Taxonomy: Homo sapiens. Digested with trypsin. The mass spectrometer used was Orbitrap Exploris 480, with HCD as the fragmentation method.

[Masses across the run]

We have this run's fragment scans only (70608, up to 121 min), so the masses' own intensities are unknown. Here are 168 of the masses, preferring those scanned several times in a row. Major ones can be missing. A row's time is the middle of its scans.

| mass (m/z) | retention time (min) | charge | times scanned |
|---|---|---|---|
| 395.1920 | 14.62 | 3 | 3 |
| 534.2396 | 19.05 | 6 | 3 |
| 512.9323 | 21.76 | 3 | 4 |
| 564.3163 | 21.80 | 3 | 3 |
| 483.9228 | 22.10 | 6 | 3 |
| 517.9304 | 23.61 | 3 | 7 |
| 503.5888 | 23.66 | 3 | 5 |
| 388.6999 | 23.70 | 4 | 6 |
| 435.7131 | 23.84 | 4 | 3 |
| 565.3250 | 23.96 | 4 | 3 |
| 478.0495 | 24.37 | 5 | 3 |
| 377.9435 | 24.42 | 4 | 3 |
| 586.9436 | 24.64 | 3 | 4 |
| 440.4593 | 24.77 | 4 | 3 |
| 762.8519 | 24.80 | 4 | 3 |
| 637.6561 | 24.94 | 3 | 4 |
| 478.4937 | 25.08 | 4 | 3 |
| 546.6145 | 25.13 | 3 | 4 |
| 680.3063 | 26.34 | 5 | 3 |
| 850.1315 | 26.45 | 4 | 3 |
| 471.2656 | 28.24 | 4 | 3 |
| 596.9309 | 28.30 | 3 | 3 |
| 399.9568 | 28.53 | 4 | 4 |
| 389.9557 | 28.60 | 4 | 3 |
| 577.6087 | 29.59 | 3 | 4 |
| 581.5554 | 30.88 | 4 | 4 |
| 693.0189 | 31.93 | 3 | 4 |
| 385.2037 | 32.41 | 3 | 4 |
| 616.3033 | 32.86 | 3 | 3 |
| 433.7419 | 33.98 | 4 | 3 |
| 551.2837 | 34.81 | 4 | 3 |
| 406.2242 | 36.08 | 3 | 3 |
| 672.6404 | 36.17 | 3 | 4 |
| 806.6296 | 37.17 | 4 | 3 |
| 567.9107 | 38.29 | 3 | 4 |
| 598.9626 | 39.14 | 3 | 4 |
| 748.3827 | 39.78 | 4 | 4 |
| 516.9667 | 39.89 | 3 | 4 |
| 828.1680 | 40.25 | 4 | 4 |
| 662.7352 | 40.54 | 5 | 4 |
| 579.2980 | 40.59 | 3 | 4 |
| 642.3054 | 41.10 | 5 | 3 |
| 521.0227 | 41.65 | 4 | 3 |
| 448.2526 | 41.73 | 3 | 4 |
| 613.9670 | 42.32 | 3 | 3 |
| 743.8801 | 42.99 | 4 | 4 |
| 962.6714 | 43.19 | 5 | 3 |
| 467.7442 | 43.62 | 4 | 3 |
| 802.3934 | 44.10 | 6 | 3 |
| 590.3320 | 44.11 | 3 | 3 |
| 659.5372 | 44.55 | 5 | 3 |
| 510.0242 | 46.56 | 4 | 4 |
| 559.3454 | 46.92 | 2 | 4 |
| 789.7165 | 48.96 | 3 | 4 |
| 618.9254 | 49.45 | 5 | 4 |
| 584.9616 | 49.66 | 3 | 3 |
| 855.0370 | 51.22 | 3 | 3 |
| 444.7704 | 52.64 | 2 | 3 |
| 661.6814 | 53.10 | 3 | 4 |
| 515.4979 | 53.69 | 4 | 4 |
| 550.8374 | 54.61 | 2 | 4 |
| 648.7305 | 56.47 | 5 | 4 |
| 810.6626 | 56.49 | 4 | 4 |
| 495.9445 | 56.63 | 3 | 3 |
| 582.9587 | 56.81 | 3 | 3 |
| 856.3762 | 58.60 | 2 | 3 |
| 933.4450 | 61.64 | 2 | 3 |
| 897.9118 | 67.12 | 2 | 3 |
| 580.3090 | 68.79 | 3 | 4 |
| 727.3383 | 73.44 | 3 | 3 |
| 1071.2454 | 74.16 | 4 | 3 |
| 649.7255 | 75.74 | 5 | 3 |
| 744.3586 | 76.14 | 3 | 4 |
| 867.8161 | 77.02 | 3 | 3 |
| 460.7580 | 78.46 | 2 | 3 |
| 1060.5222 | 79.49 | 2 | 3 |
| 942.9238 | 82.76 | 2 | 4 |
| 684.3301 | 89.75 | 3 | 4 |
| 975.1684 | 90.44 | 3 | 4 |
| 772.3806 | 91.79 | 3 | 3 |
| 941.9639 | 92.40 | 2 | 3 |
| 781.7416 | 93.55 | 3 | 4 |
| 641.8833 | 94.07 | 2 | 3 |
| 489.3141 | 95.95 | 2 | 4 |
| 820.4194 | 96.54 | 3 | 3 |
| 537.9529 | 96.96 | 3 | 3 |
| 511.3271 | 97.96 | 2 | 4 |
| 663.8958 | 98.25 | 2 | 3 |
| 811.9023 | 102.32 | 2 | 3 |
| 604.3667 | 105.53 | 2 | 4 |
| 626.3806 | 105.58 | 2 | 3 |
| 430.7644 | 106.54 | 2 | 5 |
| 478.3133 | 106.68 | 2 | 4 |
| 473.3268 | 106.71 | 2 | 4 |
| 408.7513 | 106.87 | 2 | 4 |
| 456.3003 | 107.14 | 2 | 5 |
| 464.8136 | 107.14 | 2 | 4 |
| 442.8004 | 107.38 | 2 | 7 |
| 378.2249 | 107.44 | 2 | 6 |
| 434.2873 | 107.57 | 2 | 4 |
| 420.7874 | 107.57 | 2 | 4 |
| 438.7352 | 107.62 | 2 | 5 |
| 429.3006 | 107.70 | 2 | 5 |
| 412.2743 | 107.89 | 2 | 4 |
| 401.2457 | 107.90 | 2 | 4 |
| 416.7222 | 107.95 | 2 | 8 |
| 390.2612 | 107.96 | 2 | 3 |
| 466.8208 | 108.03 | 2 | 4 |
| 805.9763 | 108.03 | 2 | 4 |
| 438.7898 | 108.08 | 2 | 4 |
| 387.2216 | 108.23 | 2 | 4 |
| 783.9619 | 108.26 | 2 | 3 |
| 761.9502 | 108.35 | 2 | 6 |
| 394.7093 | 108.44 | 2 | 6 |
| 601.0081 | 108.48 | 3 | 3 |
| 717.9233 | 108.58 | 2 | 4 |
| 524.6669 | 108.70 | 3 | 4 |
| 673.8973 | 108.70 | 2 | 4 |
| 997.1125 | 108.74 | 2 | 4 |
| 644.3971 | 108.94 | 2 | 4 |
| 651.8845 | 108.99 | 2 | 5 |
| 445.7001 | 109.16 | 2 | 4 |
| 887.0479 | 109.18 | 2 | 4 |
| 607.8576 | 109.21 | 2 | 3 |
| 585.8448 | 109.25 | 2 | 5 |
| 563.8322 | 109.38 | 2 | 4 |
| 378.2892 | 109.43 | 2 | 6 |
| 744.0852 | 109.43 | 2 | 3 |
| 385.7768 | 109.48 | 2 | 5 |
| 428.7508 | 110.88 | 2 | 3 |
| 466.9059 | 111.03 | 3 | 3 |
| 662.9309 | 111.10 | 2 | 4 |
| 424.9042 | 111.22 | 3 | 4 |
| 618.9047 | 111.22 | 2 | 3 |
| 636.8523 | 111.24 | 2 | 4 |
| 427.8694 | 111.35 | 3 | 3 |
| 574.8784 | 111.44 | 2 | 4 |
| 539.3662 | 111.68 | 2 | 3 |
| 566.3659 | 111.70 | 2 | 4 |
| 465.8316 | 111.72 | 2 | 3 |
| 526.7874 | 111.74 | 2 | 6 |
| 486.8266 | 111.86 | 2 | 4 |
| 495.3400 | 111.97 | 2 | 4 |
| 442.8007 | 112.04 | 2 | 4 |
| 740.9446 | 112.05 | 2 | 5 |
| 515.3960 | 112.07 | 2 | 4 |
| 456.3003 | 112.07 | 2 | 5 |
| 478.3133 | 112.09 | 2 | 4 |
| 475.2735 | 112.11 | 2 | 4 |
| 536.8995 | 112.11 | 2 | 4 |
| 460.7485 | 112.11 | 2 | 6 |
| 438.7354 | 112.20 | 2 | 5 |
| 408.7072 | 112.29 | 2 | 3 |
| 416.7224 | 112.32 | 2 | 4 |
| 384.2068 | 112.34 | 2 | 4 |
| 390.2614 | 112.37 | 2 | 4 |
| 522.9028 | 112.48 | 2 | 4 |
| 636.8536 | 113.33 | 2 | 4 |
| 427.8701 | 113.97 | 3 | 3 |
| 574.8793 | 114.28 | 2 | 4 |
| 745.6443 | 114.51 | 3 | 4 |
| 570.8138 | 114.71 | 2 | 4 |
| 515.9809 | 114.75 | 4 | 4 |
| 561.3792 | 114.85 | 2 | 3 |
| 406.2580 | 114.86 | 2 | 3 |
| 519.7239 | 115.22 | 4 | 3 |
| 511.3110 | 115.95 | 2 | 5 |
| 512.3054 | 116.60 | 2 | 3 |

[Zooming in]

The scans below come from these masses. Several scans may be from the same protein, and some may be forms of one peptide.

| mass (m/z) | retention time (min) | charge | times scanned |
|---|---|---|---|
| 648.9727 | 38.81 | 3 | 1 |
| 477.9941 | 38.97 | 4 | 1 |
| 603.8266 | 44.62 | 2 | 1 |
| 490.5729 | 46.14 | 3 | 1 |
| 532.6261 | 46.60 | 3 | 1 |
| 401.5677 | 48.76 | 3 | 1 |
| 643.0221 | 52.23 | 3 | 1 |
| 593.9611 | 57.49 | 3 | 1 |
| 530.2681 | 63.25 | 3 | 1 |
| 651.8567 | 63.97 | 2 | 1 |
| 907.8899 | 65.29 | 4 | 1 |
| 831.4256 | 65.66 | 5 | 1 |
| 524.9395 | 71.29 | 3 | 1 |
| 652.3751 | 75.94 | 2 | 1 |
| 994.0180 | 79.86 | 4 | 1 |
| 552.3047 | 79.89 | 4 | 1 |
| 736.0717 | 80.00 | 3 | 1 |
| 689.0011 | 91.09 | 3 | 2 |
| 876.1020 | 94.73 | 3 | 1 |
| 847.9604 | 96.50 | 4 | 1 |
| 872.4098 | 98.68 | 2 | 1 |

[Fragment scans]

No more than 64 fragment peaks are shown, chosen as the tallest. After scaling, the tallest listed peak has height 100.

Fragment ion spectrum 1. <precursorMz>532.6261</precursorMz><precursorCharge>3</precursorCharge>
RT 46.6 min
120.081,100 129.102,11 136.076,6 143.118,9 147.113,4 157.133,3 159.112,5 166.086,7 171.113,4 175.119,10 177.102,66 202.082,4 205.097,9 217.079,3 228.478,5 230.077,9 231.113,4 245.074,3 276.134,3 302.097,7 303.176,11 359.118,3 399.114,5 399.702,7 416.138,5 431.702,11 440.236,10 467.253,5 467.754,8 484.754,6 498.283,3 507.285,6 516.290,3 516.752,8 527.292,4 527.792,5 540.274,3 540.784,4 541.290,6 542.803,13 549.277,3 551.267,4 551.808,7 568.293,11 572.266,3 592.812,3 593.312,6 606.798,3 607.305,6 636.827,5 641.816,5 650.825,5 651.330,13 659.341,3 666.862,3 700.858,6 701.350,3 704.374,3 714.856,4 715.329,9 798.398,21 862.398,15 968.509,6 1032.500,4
Peak labels: {"b9++": 516.290, "b10++ +A": 551.808, "b13++ +FTG": 704.374, "y2-H2O": 171.113, "b9-H2O++": 507.285, "b10-H2O++": 542.803, "b12-H2O++": 666.862, "immonium F": 120.081}
Top candidate: HRLIHVTSSAFTGLG 60% or other 40%
Another precursor seems to contribute: GFNDEGIFM[+15.9949]QHQR/3 at m/z 532.24, with y1 175.119, b2 205.097, y2 303.176, y3 440.236, y4 568.293, y5 715.329, y6 862.398, y8 1032.500

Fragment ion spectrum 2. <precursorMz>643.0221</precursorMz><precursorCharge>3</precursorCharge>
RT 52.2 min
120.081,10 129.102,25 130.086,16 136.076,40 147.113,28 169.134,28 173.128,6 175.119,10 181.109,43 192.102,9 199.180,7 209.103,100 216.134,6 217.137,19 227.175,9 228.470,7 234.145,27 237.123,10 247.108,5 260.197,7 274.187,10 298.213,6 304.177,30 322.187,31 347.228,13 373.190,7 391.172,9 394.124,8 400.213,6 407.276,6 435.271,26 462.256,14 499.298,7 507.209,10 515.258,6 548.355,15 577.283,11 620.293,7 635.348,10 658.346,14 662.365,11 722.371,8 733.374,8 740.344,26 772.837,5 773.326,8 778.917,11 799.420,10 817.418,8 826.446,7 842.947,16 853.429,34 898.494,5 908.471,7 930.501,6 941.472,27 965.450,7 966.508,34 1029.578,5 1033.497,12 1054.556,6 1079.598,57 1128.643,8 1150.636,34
Peak labels: {"y1 +R": 175.119, "y2 +V": 274.187, "y5 +AGP": 499.298, "y6 +Y": 662.365, "y7 +H": 799.420, "y7++": 400.213, "y8 +V": 898.494, "b7": 817.418, "b8 +I": 930.501, "b9 +V": 1029.578, "b10 +V": 1128.643, "b14++": 778.917, "a2": 173.128, "immonium F": 120.081, "immonium Y": 136.076}
Top candidate: LSREPSFIVVHYAGPVR 99%

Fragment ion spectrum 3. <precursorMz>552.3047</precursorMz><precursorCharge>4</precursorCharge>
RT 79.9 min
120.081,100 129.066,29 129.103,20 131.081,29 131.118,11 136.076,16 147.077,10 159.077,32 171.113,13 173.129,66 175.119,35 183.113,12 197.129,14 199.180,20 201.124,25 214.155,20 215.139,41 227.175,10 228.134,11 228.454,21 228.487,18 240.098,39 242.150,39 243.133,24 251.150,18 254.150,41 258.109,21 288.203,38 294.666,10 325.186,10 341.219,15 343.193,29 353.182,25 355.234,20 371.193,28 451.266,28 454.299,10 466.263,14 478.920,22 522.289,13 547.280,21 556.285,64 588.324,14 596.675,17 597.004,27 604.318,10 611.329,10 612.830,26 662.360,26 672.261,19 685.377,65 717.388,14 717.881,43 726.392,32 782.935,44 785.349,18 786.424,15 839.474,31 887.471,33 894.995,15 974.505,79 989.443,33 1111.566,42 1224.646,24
Peak labels: {"y1 +R": 175.119, "y2 +I": 288.203, "y3 +Y": 451.266, "y4 +H": 588.324, "y4++": 294.666, "y5 +P": 685.377, "y5++": 343.193, "y6 +T": 786.424, "y7 +T": 887.471, "y8 +S": 974.505, "y9 +H": 1111.566, "y9++": 556.285, "y9+++": 371.193, "y10 +L": 1224.646, "y10++": 612.830, "y11++ +V": 662.360, "y12++ +Q": 726.392, "y13++ +L": 782.935, "y13+++": 522.289, "y14++ +L": 839.474, "b2 +AS": 159.077, "y9-H2O++": 547.280, "y10-NH3++": 604.318, "y12-H2O++": 717.388, "y12-NH3++": 717.881, "y15-NH3++": 894.995, "b3-H2O": 254.150, "a2": 131.081, "SL-CO internal": 173.129, "SL-H2O internal": 183.113, "LL-CO internal": 199.180, "SL internal": 201.124, "QL-CO internal": 214.155, "LE-CO internal": 215.139, "LL internal": 227.175, "QV internal": 228.134, "EQ-H2O internal": 240.098, "QL internal": 242.150, "LE internal": 243.133, "LH internal": 251.150, "EQ internal": 258.109, "LQV internal": 341.219, "QLL internal": 355.234, "LLQV internal": 454.299, "immonium Y": 136.076}
Top candidate: ASLEQLLQVLHSTTPHYIR 99%

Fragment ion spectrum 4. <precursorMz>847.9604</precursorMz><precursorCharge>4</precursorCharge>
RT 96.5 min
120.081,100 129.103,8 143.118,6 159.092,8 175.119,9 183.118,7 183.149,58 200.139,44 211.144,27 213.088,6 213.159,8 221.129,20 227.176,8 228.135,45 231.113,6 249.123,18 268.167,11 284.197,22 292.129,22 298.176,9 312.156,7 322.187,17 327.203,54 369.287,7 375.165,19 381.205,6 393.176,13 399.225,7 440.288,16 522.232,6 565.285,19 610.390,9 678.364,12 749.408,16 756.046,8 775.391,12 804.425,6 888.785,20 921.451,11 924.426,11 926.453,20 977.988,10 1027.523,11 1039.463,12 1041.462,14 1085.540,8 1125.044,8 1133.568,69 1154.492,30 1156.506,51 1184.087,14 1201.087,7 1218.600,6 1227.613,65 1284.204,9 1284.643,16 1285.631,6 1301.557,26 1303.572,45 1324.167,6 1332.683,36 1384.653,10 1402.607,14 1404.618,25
Peak labels: {"y11": 1384.653, "y15++": 921.451, "y16++ +I": 977.988, "y17++ +V": 1027.523, "y19++ +PD": 1133.568, "y19+++": 756.046, "y20++ +T": 1184.087, "y21++ +S": 1227.613, "y23++ +PI": 1332.683, "y23+++": 888.785, "b2 +NL": 228.135, "b3 +V": 327.203, "b4 +L": 440.288, "b6 +LG": 610.390, "y1-H2O": 129.103, "y19-NH3++": 1125.044, "y21-H2O++": 1218.600, "y23-NH3++": 1324.167, "a2": 200.139, "GLP internal": 268.167, "LLG internal": 284.197, "PIS internal": 298.176, "PDV internal": 312.156, "PIST internal": 399.225}
Top candidate: NLVLLGLPISTPDVISQLEHEEELEREVSK isolated at M+2 90%

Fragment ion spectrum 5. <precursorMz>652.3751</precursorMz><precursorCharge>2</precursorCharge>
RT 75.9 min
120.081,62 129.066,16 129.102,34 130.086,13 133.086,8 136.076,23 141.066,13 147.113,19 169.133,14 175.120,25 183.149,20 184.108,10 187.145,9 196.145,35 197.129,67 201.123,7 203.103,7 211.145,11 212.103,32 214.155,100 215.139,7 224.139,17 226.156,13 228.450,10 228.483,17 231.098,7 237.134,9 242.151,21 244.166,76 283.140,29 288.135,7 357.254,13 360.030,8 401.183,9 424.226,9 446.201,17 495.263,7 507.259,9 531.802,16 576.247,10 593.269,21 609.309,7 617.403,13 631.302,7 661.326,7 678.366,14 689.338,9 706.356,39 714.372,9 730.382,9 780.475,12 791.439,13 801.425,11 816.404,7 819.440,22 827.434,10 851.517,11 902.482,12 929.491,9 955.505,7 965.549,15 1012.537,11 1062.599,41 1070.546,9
Peak labels: {"y1 +K": 147.113, "y2 +P": 244.166, "y3 +L": 357.254, "y5 +FL": 617.403, "y6 +Y": 780.475, "y8 +NA": 965.549, "y9 +P": 1062.599, "y9++": 531.802, "b2 +QL": 242.151, "y1-H2O": 129.102, "y1-NH3": 130.086, "y2-H2O": 226.156, "b2-H2O": 224.139, "b5-NH3": 507.259, "b7-H2O": 816.404, "b8-H2O": 929.491, "a2": 214.155, "LP-CO internal": 183.149, "PN-CO internal": 184.108, "LP internal": 211.145, "PN internal": 212.103, "PNA internal": 283.140, "YFL internal": 424.226, "PNAY internal": 446.201, "AYFL internal": 495.263, "PNAYF internal": 593.269, "PNAYFL internal": 706.356, "immonium F": 120.081, "immonium Y": 136.076}
Top candidate: QLPNAYFLLPK 99%

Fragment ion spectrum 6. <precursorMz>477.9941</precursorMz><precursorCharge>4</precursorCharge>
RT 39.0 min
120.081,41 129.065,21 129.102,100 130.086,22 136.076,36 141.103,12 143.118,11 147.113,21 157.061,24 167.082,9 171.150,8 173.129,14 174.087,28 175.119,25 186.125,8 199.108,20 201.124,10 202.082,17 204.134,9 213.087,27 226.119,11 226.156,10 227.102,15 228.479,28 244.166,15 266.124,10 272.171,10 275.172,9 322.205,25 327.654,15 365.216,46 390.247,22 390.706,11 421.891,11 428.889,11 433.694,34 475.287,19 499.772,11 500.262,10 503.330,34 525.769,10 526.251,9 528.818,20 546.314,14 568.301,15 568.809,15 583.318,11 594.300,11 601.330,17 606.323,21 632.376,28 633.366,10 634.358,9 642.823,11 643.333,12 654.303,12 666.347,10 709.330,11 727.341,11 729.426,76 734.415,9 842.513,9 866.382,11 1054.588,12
Peak labels: {"y1 +K": 147.113, "y3 +SR": 390.247, "y4 +I": 503.330, "y5 +E": 632.376, "y6 +P": 729.426, "y6++": 365.216, "y7 +L": 842.513, "y9 +PD": 1054.588, "b2 +NS": 202.082, "y1-H2O": 129.102, "y1-NH3": 130.086, "y10-NH3++": 583.318, "a2": 174.087, "PQYHQ internal": 654.303, "immonium Y": 136.076}
Top candidate: NSPQYHQPDLPEISRK 99%

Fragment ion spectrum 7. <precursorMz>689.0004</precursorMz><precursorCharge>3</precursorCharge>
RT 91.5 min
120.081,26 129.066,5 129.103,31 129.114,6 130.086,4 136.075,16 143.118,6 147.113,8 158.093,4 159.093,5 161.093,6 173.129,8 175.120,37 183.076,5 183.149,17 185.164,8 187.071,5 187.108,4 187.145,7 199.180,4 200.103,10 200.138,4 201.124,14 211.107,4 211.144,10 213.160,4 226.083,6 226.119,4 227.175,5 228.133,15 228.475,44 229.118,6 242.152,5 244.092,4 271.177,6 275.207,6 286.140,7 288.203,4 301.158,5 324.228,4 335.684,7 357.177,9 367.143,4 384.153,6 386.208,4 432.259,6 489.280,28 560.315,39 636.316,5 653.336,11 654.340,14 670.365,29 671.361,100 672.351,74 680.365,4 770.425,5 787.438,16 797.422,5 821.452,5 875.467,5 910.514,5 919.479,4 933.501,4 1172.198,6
Peak labels: no ion series assigned
Top candidate: no peptide assigned

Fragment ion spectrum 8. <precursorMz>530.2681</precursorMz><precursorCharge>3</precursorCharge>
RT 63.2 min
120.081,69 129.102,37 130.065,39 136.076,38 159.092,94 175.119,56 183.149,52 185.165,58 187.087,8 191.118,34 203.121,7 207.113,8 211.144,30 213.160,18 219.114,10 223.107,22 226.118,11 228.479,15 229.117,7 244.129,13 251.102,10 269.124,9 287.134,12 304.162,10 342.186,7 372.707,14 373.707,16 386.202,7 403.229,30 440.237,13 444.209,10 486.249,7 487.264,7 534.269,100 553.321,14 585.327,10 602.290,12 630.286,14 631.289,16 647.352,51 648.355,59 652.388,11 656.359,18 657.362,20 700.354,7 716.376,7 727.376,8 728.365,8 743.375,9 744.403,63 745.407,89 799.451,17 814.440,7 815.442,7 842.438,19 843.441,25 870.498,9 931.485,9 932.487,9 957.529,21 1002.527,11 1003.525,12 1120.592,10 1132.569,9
Peak labels: {"y1 +R": 175.119, "y3 +HQ": 440.237, "y4 +L": 553.321, "y5 +V": 652.388, "y6 +F": 799.451, "y7 +A": 870.498, "y8 +S": 957.529, "y9 +Y": 1120.592, "b2 +AF": 219.114, "a2": 191.118, "immonium F": 120.081, "immonium Y": 136.076}
Top candidate: AFSYYSAFVLHQR 99%

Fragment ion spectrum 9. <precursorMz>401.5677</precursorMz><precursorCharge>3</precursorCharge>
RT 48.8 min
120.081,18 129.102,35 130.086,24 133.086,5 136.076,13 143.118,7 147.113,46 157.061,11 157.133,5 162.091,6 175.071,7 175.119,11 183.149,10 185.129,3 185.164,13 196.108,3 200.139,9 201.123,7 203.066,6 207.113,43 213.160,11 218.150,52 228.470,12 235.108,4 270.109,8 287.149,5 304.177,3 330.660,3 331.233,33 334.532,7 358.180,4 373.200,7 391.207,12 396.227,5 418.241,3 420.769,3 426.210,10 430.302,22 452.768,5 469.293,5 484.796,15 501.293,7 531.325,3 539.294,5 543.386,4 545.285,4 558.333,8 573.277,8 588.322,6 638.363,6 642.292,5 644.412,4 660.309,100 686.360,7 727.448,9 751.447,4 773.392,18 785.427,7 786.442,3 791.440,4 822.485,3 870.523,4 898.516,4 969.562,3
Peak labels: {"y1 +K": 147.113, "y2 +A": 218.150, "y3 +L": 331.233, "y4 +V": 430.302, "y5 +I": 543.386, "y9++": 484.796, "y10++ +F": 558.333, "b2 +SF": 235.108, "b3 +R": 391.207, "b3++": 196.108, "b5 +PG": 545.285, "b6 +D": 660.309, "b6++": 330.660, "b7 +I": 773.392, "y1-H2O": 129.102, "y1-NH3": 130.086, "y2-H2O": 200.139, "y2-NH3": 201.123, "b3-H2O": 373.200, "b6-H2O": 642.292, "a2": 207.113, "LA-CO internal": 157.133, "LA internal": 185.129, "IV-CO internal": 185.164, "IV internal": 213.160, "PGD internal": 270.109, "FR internal": 304.177, "RPGD internal": 426.210, "immonium F": 120.081}
Top candidate: SFRPGDIVLAK 99%
Another precursor seems to contribute: SDPIM[+15.9949]LLKDR/3 at m/z 401.88, with y1 175.119, b2 203.066, y3 418.241, y4 531.325, y5 644.412, y6 791.440

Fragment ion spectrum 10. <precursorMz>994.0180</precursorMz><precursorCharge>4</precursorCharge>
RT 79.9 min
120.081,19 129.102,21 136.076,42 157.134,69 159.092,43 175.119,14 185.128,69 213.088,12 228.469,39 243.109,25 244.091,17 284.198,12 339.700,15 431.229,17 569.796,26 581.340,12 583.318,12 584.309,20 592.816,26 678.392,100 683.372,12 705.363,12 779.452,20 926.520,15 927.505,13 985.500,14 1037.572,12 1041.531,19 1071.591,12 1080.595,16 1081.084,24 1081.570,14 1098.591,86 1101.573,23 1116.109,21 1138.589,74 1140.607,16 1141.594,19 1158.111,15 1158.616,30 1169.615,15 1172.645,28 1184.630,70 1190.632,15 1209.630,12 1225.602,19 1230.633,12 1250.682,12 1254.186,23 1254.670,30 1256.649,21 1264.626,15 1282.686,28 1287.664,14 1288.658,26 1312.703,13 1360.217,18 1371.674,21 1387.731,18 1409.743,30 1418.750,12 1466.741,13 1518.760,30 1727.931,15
Peak labels: no ion series assigned
Top candidate: unassigned

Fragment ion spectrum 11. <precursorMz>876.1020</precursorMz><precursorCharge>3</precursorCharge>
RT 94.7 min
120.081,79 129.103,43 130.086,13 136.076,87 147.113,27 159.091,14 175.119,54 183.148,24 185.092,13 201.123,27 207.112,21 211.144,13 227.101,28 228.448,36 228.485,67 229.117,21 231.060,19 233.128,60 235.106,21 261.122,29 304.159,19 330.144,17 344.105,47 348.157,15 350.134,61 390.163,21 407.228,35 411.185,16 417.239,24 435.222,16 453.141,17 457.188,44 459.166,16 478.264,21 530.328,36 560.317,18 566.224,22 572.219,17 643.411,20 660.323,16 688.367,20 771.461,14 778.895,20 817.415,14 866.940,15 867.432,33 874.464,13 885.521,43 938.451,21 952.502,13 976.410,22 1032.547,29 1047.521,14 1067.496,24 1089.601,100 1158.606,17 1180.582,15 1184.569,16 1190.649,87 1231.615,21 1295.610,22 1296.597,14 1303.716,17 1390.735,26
Peak labels: {"y1 +R": 175.119, "y2 +E": 304.159, "y3 +L": 417.239, "y4 +L": 530.328, "y5 +I": 643.411, "y6 +Q": 771.461, "y7 +N": 885.521, "y9 +GF": 1089.601, "y10 +T": 1190.649, "y11 +I": 1303.716, "b2 +YA": 235.106, "b3 +D": 350.134, "b5 +IC": 566.224, "b9": 976.410, "a2": 207.112, "SPY-H2O internal": 330.144, "SPY internal": 348.157, "PEPS internal": 411.185, "immonium F": 120.081, "immonium Y": 136.076}
Top candidate: YADICPEPSPYSITGFNQILLER 99%

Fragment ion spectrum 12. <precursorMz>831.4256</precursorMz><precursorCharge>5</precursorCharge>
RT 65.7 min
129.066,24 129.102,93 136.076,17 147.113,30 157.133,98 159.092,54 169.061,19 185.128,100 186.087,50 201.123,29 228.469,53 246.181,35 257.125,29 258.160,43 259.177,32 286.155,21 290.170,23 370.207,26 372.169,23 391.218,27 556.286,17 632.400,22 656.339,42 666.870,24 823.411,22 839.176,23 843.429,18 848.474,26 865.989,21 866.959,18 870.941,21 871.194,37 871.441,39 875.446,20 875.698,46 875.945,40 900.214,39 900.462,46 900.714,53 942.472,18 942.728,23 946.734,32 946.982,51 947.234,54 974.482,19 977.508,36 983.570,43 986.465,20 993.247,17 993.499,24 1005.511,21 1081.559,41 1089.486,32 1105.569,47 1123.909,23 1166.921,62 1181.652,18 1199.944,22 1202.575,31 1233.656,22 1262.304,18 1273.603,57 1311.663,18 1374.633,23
Peak labels: {"y1 +K": 147.113, "y2 +V": 246.181, "y6": 632.400, "y8 +TD": 848.474, "y9 +E": 977.508, "y10 +Q": 1105.569, "y11 +K": 1233.656, "y12++ +V": 666.870, "y16++": 865.989, "y30+++": 1123.909, "y31+++ +E": 1166.921, "y32+++ +V": 1199.944, "b2 +LA": 185.128, "b4 +GQ": 370.207, "b5 +W": 556.286, "y1-H2O": 129.102, "a2": 157.133, "AGQ internal": 257.125, "GQW internal": 372.169, "immonium W": 159.092}
Top candidate: LAGQWVEQEVEDRPEVKDENAGVLEVKQETDSSLVVK 90%

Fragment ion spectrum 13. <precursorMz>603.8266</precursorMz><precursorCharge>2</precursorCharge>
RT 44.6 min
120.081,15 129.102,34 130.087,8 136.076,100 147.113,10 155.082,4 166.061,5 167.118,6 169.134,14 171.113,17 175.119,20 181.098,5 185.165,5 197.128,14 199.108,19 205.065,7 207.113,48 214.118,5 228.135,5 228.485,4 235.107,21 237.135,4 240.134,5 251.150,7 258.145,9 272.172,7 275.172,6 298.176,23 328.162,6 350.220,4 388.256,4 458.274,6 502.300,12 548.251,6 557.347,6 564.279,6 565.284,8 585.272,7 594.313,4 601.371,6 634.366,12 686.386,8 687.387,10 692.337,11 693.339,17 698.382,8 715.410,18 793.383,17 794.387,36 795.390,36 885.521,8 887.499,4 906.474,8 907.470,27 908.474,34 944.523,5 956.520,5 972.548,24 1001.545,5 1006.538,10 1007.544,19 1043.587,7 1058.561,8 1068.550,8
Peak labels: {"y1 +K": 147.113, "y2 +Q": 275.172, "y3 +L": 388.256, "y4 +N": 502.300, "y5 +V": 601.371, "y6 +N": 715.410, "y8 +GI": 885.521, "y9 +S": 972.548, "y10 +A": 1043.587, "b2 +YA": 235.107, "y1-H2O": 129.102, "y1-NH3": 130.087, "y2-NH3": 258.145, "y6-NH3": 698.382, "a2": 207.113, "NVN internal": 328.162, "immonium Y": 136.076}
Top candidate: YASGINVNLQK 99%

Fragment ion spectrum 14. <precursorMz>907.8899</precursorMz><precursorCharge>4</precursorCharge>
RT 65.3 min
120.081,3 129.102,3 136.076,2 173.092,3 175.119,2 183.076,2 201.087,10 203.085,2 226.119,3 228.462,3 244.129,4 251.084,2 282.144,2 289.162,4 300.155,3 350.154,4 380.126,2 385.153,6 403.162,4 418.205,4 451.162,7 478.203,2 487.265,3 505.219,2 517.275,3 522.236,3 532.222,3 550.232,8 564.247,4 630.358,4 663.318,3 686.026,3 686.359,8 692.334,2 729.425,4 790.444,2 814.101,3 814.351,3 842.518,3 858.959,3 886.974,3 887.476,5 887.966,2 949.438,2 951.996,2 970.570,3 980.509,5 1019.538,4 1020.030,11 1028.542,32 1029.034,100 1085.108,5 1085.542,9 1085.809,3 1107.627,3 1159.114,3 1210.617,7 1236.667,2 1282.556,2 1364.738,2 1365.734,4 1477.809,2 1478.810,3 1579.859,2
Peak labels: {"y21++": 1282.556, "y27+++": 1085.108, "b3 +GVS": 244.129, "b3-H2O": 226.119, "a2": 129.102, "immonium Y": 136.076}
Top candidate: GVSMPPNSYMPGYSHWYSSPHQDTMQRPQMM isolated at M+1 55% or other 45%

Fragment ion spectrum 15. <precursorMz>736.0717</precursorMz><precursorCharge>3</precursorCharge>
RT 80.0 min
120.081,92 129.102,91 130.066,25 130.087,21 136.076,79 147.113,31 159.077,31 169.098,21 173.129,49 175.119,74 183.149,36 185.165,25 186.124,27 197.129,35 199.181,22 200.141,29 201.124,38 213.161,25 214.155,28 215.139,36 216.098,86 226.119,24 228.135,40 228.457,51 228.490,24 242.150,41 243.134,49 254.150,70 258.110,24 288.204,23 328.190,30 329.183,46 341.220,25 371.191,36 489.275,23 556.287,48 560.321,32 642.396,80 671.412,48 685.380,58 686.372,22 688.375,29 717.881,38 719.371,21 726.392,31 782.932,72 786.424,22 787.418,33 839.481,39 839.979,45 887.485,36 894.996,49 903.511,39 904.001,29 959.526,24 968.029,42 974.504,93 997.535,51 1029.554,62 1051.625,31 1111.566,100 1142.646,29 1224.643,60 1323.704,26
The same neutral mass as scan 3, in a different charge state and at about the same time. The peaks in common include that scan's y7, y8, y9, y9++, y10, y12++, y13++ and y14++.
Peak labels: {"y1 +R": 175.119, "y2 +I": 288.204, "y5 +PHY": 685.380, "y6 +T": 786.424, "y7 +T": 887.485, "y8 +S": 974.504, "y9 +H": 1111.566, "y9++": 556.287, "y10 +L": 1224.643, "y11 +V": 1323.704, "y12++ +Q": 726.392, "y13++ +L": 782.932, "y14++ +L": 839.481, "y15++ +Q": 903.511, "y16++ +E": 968.029, "b2 +AS": 159.077, "y12-NH3++": 717.881, "y15-NH3++": 894.996, "y16-NH3++": 959.526, "b3-H2O": 254.150, "LQV internal": 341.220, "LEQ internal": 371.191, "immonium Y": 136.076, "y14++ isotope": 839.979}
Top candidate: ASLEQLLQVLHSTTPHYIR 99%

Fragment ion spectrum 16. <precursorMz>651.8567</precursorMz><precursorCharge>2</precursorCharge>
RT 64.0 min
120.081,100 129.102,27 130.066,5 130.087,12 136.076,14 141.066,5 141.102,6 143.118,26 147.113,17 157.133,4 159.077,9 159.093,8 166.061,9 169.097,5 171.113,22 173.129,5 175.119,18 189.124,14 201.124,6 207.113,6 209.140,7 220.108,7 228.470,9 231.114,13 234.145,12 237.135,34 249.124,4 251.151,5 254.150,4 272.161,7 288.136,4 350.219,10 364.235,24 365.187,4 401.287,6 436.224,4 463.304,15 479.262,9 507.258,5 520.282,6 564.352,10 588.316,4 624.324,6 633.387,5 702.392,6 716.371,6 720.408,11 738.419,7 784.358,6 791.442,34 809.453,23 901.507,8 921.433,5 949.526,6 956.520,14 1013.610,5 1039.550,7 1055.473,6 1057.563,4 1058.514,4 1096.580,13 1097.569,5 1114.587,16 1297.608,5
Peak labels: {"y2 +LG": 189.124, "b3 +LIH": 364.235, "b4 +V": 463.304, "b5 +T": 564.352, "b7 +SS": 738.419, "b8 +A": 809.453, "b9 +F": 956.520, "b10 +T": 1057.563, "b11 +G": 1114.587, "y2-H2O": 171.113, "b7-H2O": 720.408, "b8-H2O": 791.442, "b10-H2O": 1039.550, "b10-H2O++": 520.282, "b11-H2O": 1096.580, "SA-H2O internal": 141.066, "SA internal": 159.077, "VT-CO internal": 173.129, "VT internal": 201.124, "HV-CO internal": 209.140, "FT-H2O internal": 231.114, "HV internal": 237.135, "FT internal": 249.124, "IH internal": 251.151, "TGL-H2O internal": 254.150, "TGL internal": 272.161, "IHV internal": 350.219, "immonium F": 120.081}
Top candidate: LIHVTSSAFTGLG 99%

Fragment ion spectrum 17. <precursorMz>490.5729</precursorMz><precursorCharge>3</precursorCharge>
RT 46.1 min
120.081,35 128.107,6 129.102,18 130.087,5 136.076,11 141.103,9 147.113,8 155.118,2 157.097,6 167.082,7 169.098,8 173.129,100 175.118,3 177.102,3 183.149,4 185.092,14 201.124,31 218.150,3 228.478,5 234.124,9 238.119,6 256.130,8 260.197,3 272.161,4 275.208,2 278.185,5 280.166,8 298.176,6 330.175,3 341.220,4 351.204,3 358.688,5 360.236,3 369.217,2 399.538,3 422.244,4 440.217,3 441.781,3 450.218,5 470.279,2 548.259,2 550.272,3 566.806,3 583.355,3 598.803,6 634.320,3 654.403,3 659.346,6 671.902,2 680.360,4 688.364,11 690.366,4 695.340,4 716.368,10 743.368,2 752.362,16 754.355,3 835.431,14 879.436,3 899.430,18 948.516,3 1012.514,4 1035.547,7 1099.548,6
Peak labels: {"y1 +R": 175.118, "y3 +KG": 360.236, "y6 +PSD": 659.346, "y6++": 330.175, "y7 +G": 716.368, "y7++": 358.688, "y8 +Y": 879.436, "y8++": 440.217, "y10++ +DT": 548.259, "b6": 754.355, "a2": 234.124, "immonium F": 120.081, "immonium Y": 136.076}
Top candidate: NFLDTYGPSDKGR 99%

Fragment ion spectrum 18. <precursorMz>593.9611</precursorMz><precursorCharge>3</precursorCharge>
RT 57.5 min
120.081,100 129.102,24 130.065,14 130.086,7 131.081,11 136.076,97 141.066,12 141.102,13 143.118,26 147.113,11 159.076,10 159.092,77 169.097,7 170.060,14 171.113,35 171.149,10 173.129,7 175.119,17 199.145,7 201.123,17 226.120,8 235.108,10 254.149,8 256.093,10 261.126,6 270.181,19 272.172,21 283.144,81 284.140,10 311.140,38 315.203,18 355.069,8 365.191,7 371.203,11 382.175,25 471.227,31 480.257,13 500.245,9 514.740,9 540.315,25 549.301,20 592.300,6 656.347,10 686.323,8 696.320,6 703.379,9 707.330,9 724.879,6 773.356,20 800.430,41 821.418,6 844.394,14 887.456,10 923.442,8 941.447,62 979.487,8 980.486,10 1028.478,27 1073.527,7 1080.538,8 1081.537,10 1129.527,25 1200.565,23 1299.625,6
Peak labels: {"y1 +K": 147.113, "y3 +SH": 371.203, "y4 +E": 500.245, "y5 +W": 686.323, "y6 +S": 773.356, "y7 +A": 844.394, "y8 +P": 941.447, "y8++": 471.227, "y9 +S": 1028.478, "y9++": 514.740, "y10 +T": 1129.527, "y11 +A": 1200.565, "y12 +V": 1299.625, "b2 +FY": 311.140, "b3 +A": 382.175, "y1-H2O": 129.102, "y1-NH3": 130.086, "y8-H2O": 923.442, "b8-H2O": 821.418, "a2": 283.144, "AS-CO internal": 131.081, "AS-H2O internal": 141.066, "PA-CO internal": 141.102, "AV-CO internal": 143.118, "AS internal": 159.076, "PA internal": 169.097, "AV internal": 171.113, "VV-CO internal": 171.149, "VV internal": 199.145, "YA internal": 235.108, "AVV internal": 270.181, "immonium F": 120.081, "immonium Y": 136.076, "immonium W": 159.092}
Top candidate: FYAVVATSPASWESHK 99%

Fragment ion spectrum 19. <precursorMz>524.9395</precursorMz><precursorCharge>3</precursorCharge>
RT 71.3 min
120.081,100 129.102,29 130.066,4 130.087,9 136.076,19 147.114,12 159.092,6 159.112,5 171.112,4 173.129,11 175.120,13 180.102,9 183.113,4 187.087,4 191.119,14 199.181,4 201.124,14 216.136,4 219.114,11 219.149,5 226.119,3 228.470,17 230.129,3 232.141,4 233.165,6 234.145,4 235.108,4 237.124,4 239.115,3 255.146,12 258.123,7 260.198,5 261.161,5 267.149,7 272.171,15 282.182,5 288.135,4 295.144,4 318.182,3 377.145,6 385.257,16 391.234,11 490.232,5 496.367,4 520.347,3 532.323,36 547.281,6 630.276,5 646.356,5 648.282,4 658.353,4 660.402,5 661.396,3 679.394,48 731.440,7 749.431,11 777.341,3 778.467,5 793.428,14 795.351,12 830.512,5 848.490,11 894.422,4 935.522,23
Peak labels: {"y1 +R": 175.120, "y2 +P": 272.171, "y3 +L": 385.257, "y4 +F": 532.323, "y5 +F": 679.394, "y6 +V": 778.467, "b2 +SK": 216.136, "b6": 648.282, "b7 +F": 795.351, "b8 +V": 894.422, "y2-NH3": 255.146, "b6-H2O": 630.276, "b7-H2O": 777.341, "FL-CO internal": 233.165, "SF internal": 235.108, "FL internal": 261.161, "FF-CO internal": 267.149, "FF internal": 295.144, "immonium F": 120.081}
Top candidate: SKESESFVFFLPR 98%

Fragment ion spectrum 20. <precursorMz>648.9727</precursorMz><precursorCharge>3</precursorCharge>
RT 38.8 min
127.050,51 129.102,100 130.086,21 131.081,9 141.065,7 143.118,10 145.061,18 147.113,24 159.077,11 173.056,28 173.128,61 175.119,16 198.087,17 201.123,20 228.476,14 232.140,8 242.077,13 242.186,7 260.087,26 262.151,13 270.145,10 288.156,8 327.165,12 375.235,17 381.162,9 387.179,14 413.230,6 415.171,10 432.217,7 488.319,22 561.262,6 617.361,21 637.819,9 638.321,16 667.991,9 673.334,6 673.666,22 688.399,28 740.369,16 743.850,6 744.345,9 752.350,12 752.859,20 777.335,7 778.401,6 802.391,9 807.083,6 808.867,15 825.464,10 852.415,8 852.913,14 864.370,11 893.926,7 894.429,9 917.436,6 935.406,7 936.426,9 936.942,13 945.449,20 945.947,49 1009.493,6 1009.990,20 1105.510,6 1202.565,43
Peak labels: {"y1 +R": 175.119, "y2 +G": 232.140, "y4 +AE": 432.217, "y5 +E": 561.262, "y7 +SE": 777.335, "y8 +S": 864.370, "y9 +A": 935.406, "y11 +GL": 1105.510, "y12 +P": 1202.565, "y16++": 808.867, "y18++ +GL": 893.926, "b2 +GT": 159.077, "b2-H2O": 141.065, "b3-H2O": 198.087, "a2": 131.081, "y18++ isotope": 894.429}
Top candidate: GTGLGYGHPGLASSEEAEGR 99%

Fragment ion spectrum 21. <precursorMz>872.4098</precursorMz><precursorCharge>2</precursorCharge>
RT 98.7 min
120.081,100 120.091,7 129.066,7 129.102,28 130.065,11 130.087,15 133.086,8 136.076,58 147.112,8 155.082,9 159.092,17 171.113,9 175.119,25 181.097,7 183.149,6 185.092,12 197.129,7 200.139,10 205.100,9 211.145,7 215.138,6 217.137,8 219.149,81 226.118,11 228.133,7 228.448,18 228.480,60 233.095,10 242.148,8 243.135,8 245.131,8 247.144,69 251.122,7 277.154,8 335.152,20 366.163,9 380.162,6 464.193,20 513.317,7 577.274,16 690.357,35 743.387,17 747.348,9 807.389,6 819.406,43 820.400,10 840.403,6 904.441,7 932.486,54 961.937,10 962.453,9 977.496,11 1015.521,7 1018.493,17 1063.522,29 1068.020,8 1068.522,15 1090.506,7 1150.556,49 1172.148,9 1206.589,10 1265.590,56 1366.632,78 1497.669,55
Peak labels: {"y1 +R": 175.119, "y3 +CG": 335.152, "y4 +E": 464.193, "y5 +L": 577.274, "y6 +L": 690.357, "y7 +E": 819.406, "y8 +L": 932.486, "y9 +M": 1063.522, "y10 +S": 1150.556, "y11 +D": 1265.590, "y12 +T": 1366.632, "y13 +M": 1497.669, "b2 +VF": 247.144, "a2": 219.149, "MT-CO internal": 205.100, "LE-CO internal": 215.138, "ML-CO internal": 217.137, "MT internal": 233.095, "LE internal": 243.135, "ML internal": 245.131, "FMT internal": 380.162, "immonium F": 120.081}
Top candidate: VFMTDSMLELLECGR 99%

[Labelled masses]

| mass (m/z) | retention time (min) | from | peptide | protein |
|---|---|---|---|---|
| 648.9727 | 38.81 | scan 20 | GTGLGYGHPGLASSEEAEGR | RBM6 |
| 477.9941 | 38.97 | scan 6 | NSPQYHQPDLPEISRK | TMEM131L |
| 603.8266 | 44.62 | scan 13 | YASGINVNLQK | TMEM131L |
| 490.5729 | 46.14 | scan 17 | NFLDTYGPSDKGR | TMEM131L |
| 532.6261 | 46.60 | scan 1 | HRLIHVTSSAFTGLG (uncertain) | MYO19, if the peptide is right |
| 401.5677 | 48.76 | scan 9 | SFRPGDIVLAK | EXOSC1 |
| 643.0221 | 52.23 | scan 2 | LSREPSFIVVHYAGPVR | MYO19 |
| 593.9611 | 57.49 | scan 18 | FYAVVATSPASWESHK | MYO19 |
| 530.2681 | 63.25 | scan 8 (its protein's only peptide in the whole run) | AFSYYSAFVLHQR | ZNF892 (rests on one peptide) |
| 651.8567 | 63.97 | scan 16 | LIHVTSSAFTGLG | MYO19 |
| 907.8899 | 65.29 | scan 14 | GVSMPPNSYMPGYSHWYSSPHQDTMQRPQMM isolated at M+1 (uncertain) | DLX6, if the peptide is right |
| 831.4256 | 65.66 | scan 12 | LAGQWVEQEVEDRPEVKDENAGVLEVKQETDSSLVVK | ZNHIT6 |
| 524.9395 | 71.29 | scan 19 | SKESESFVFFLPR | TMEM131L |
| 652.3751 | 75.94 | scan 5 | QLPNAYFLLPK | TMEM131L |
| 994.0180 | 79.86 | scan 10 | not assigned | - |
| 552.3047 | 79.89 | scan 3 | ASLEQLLQVLHSTTPHYIR | MYO19 |
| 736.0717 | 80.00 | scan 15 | ASLEQLLQVLHSTTPHYIR | MYO19 |
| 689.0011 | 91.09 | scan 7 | not assigned | - |
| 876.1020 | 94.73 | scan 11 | YADICPEPSPYSITGFNQILLER | MYO19 |
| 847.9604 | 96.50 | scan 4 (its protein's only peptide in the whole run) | NLVLLGLPISTPDVISQLEHEEELEREVSK isolated at M+2 | ZNF892 (rests on one peptide) |
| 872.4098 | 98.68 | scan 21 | VFMTDSMLELLECGR | MYO19 |

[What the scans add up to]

- Scans 2, 3, 11, 15, 16, 18 and 21: 6 peptides of Unconventional myosin-XIX (MYO19, Q96H55). These scans cover residues 148-163, 521-537, 600-618, 743-757, 933-955 and 958-970 of its 970 residues. Scan 1 may belong here too.
- Scans 4 and 8: 2 peptides of Zinc finger protein 892 (ZNF892, A0A087WUV0). These scans cover residues 66-95 and 229-241 of its 522 residues.
- Scans 5, 6, 13, 17 and 19: 5 peptides of Transmembrane protein 131-like (TMEM131L, A2VDJ0). These scans cover residues 200-210, 571-583, 934-946, 1034-1044 and 1121-1136 of its 1609 residues.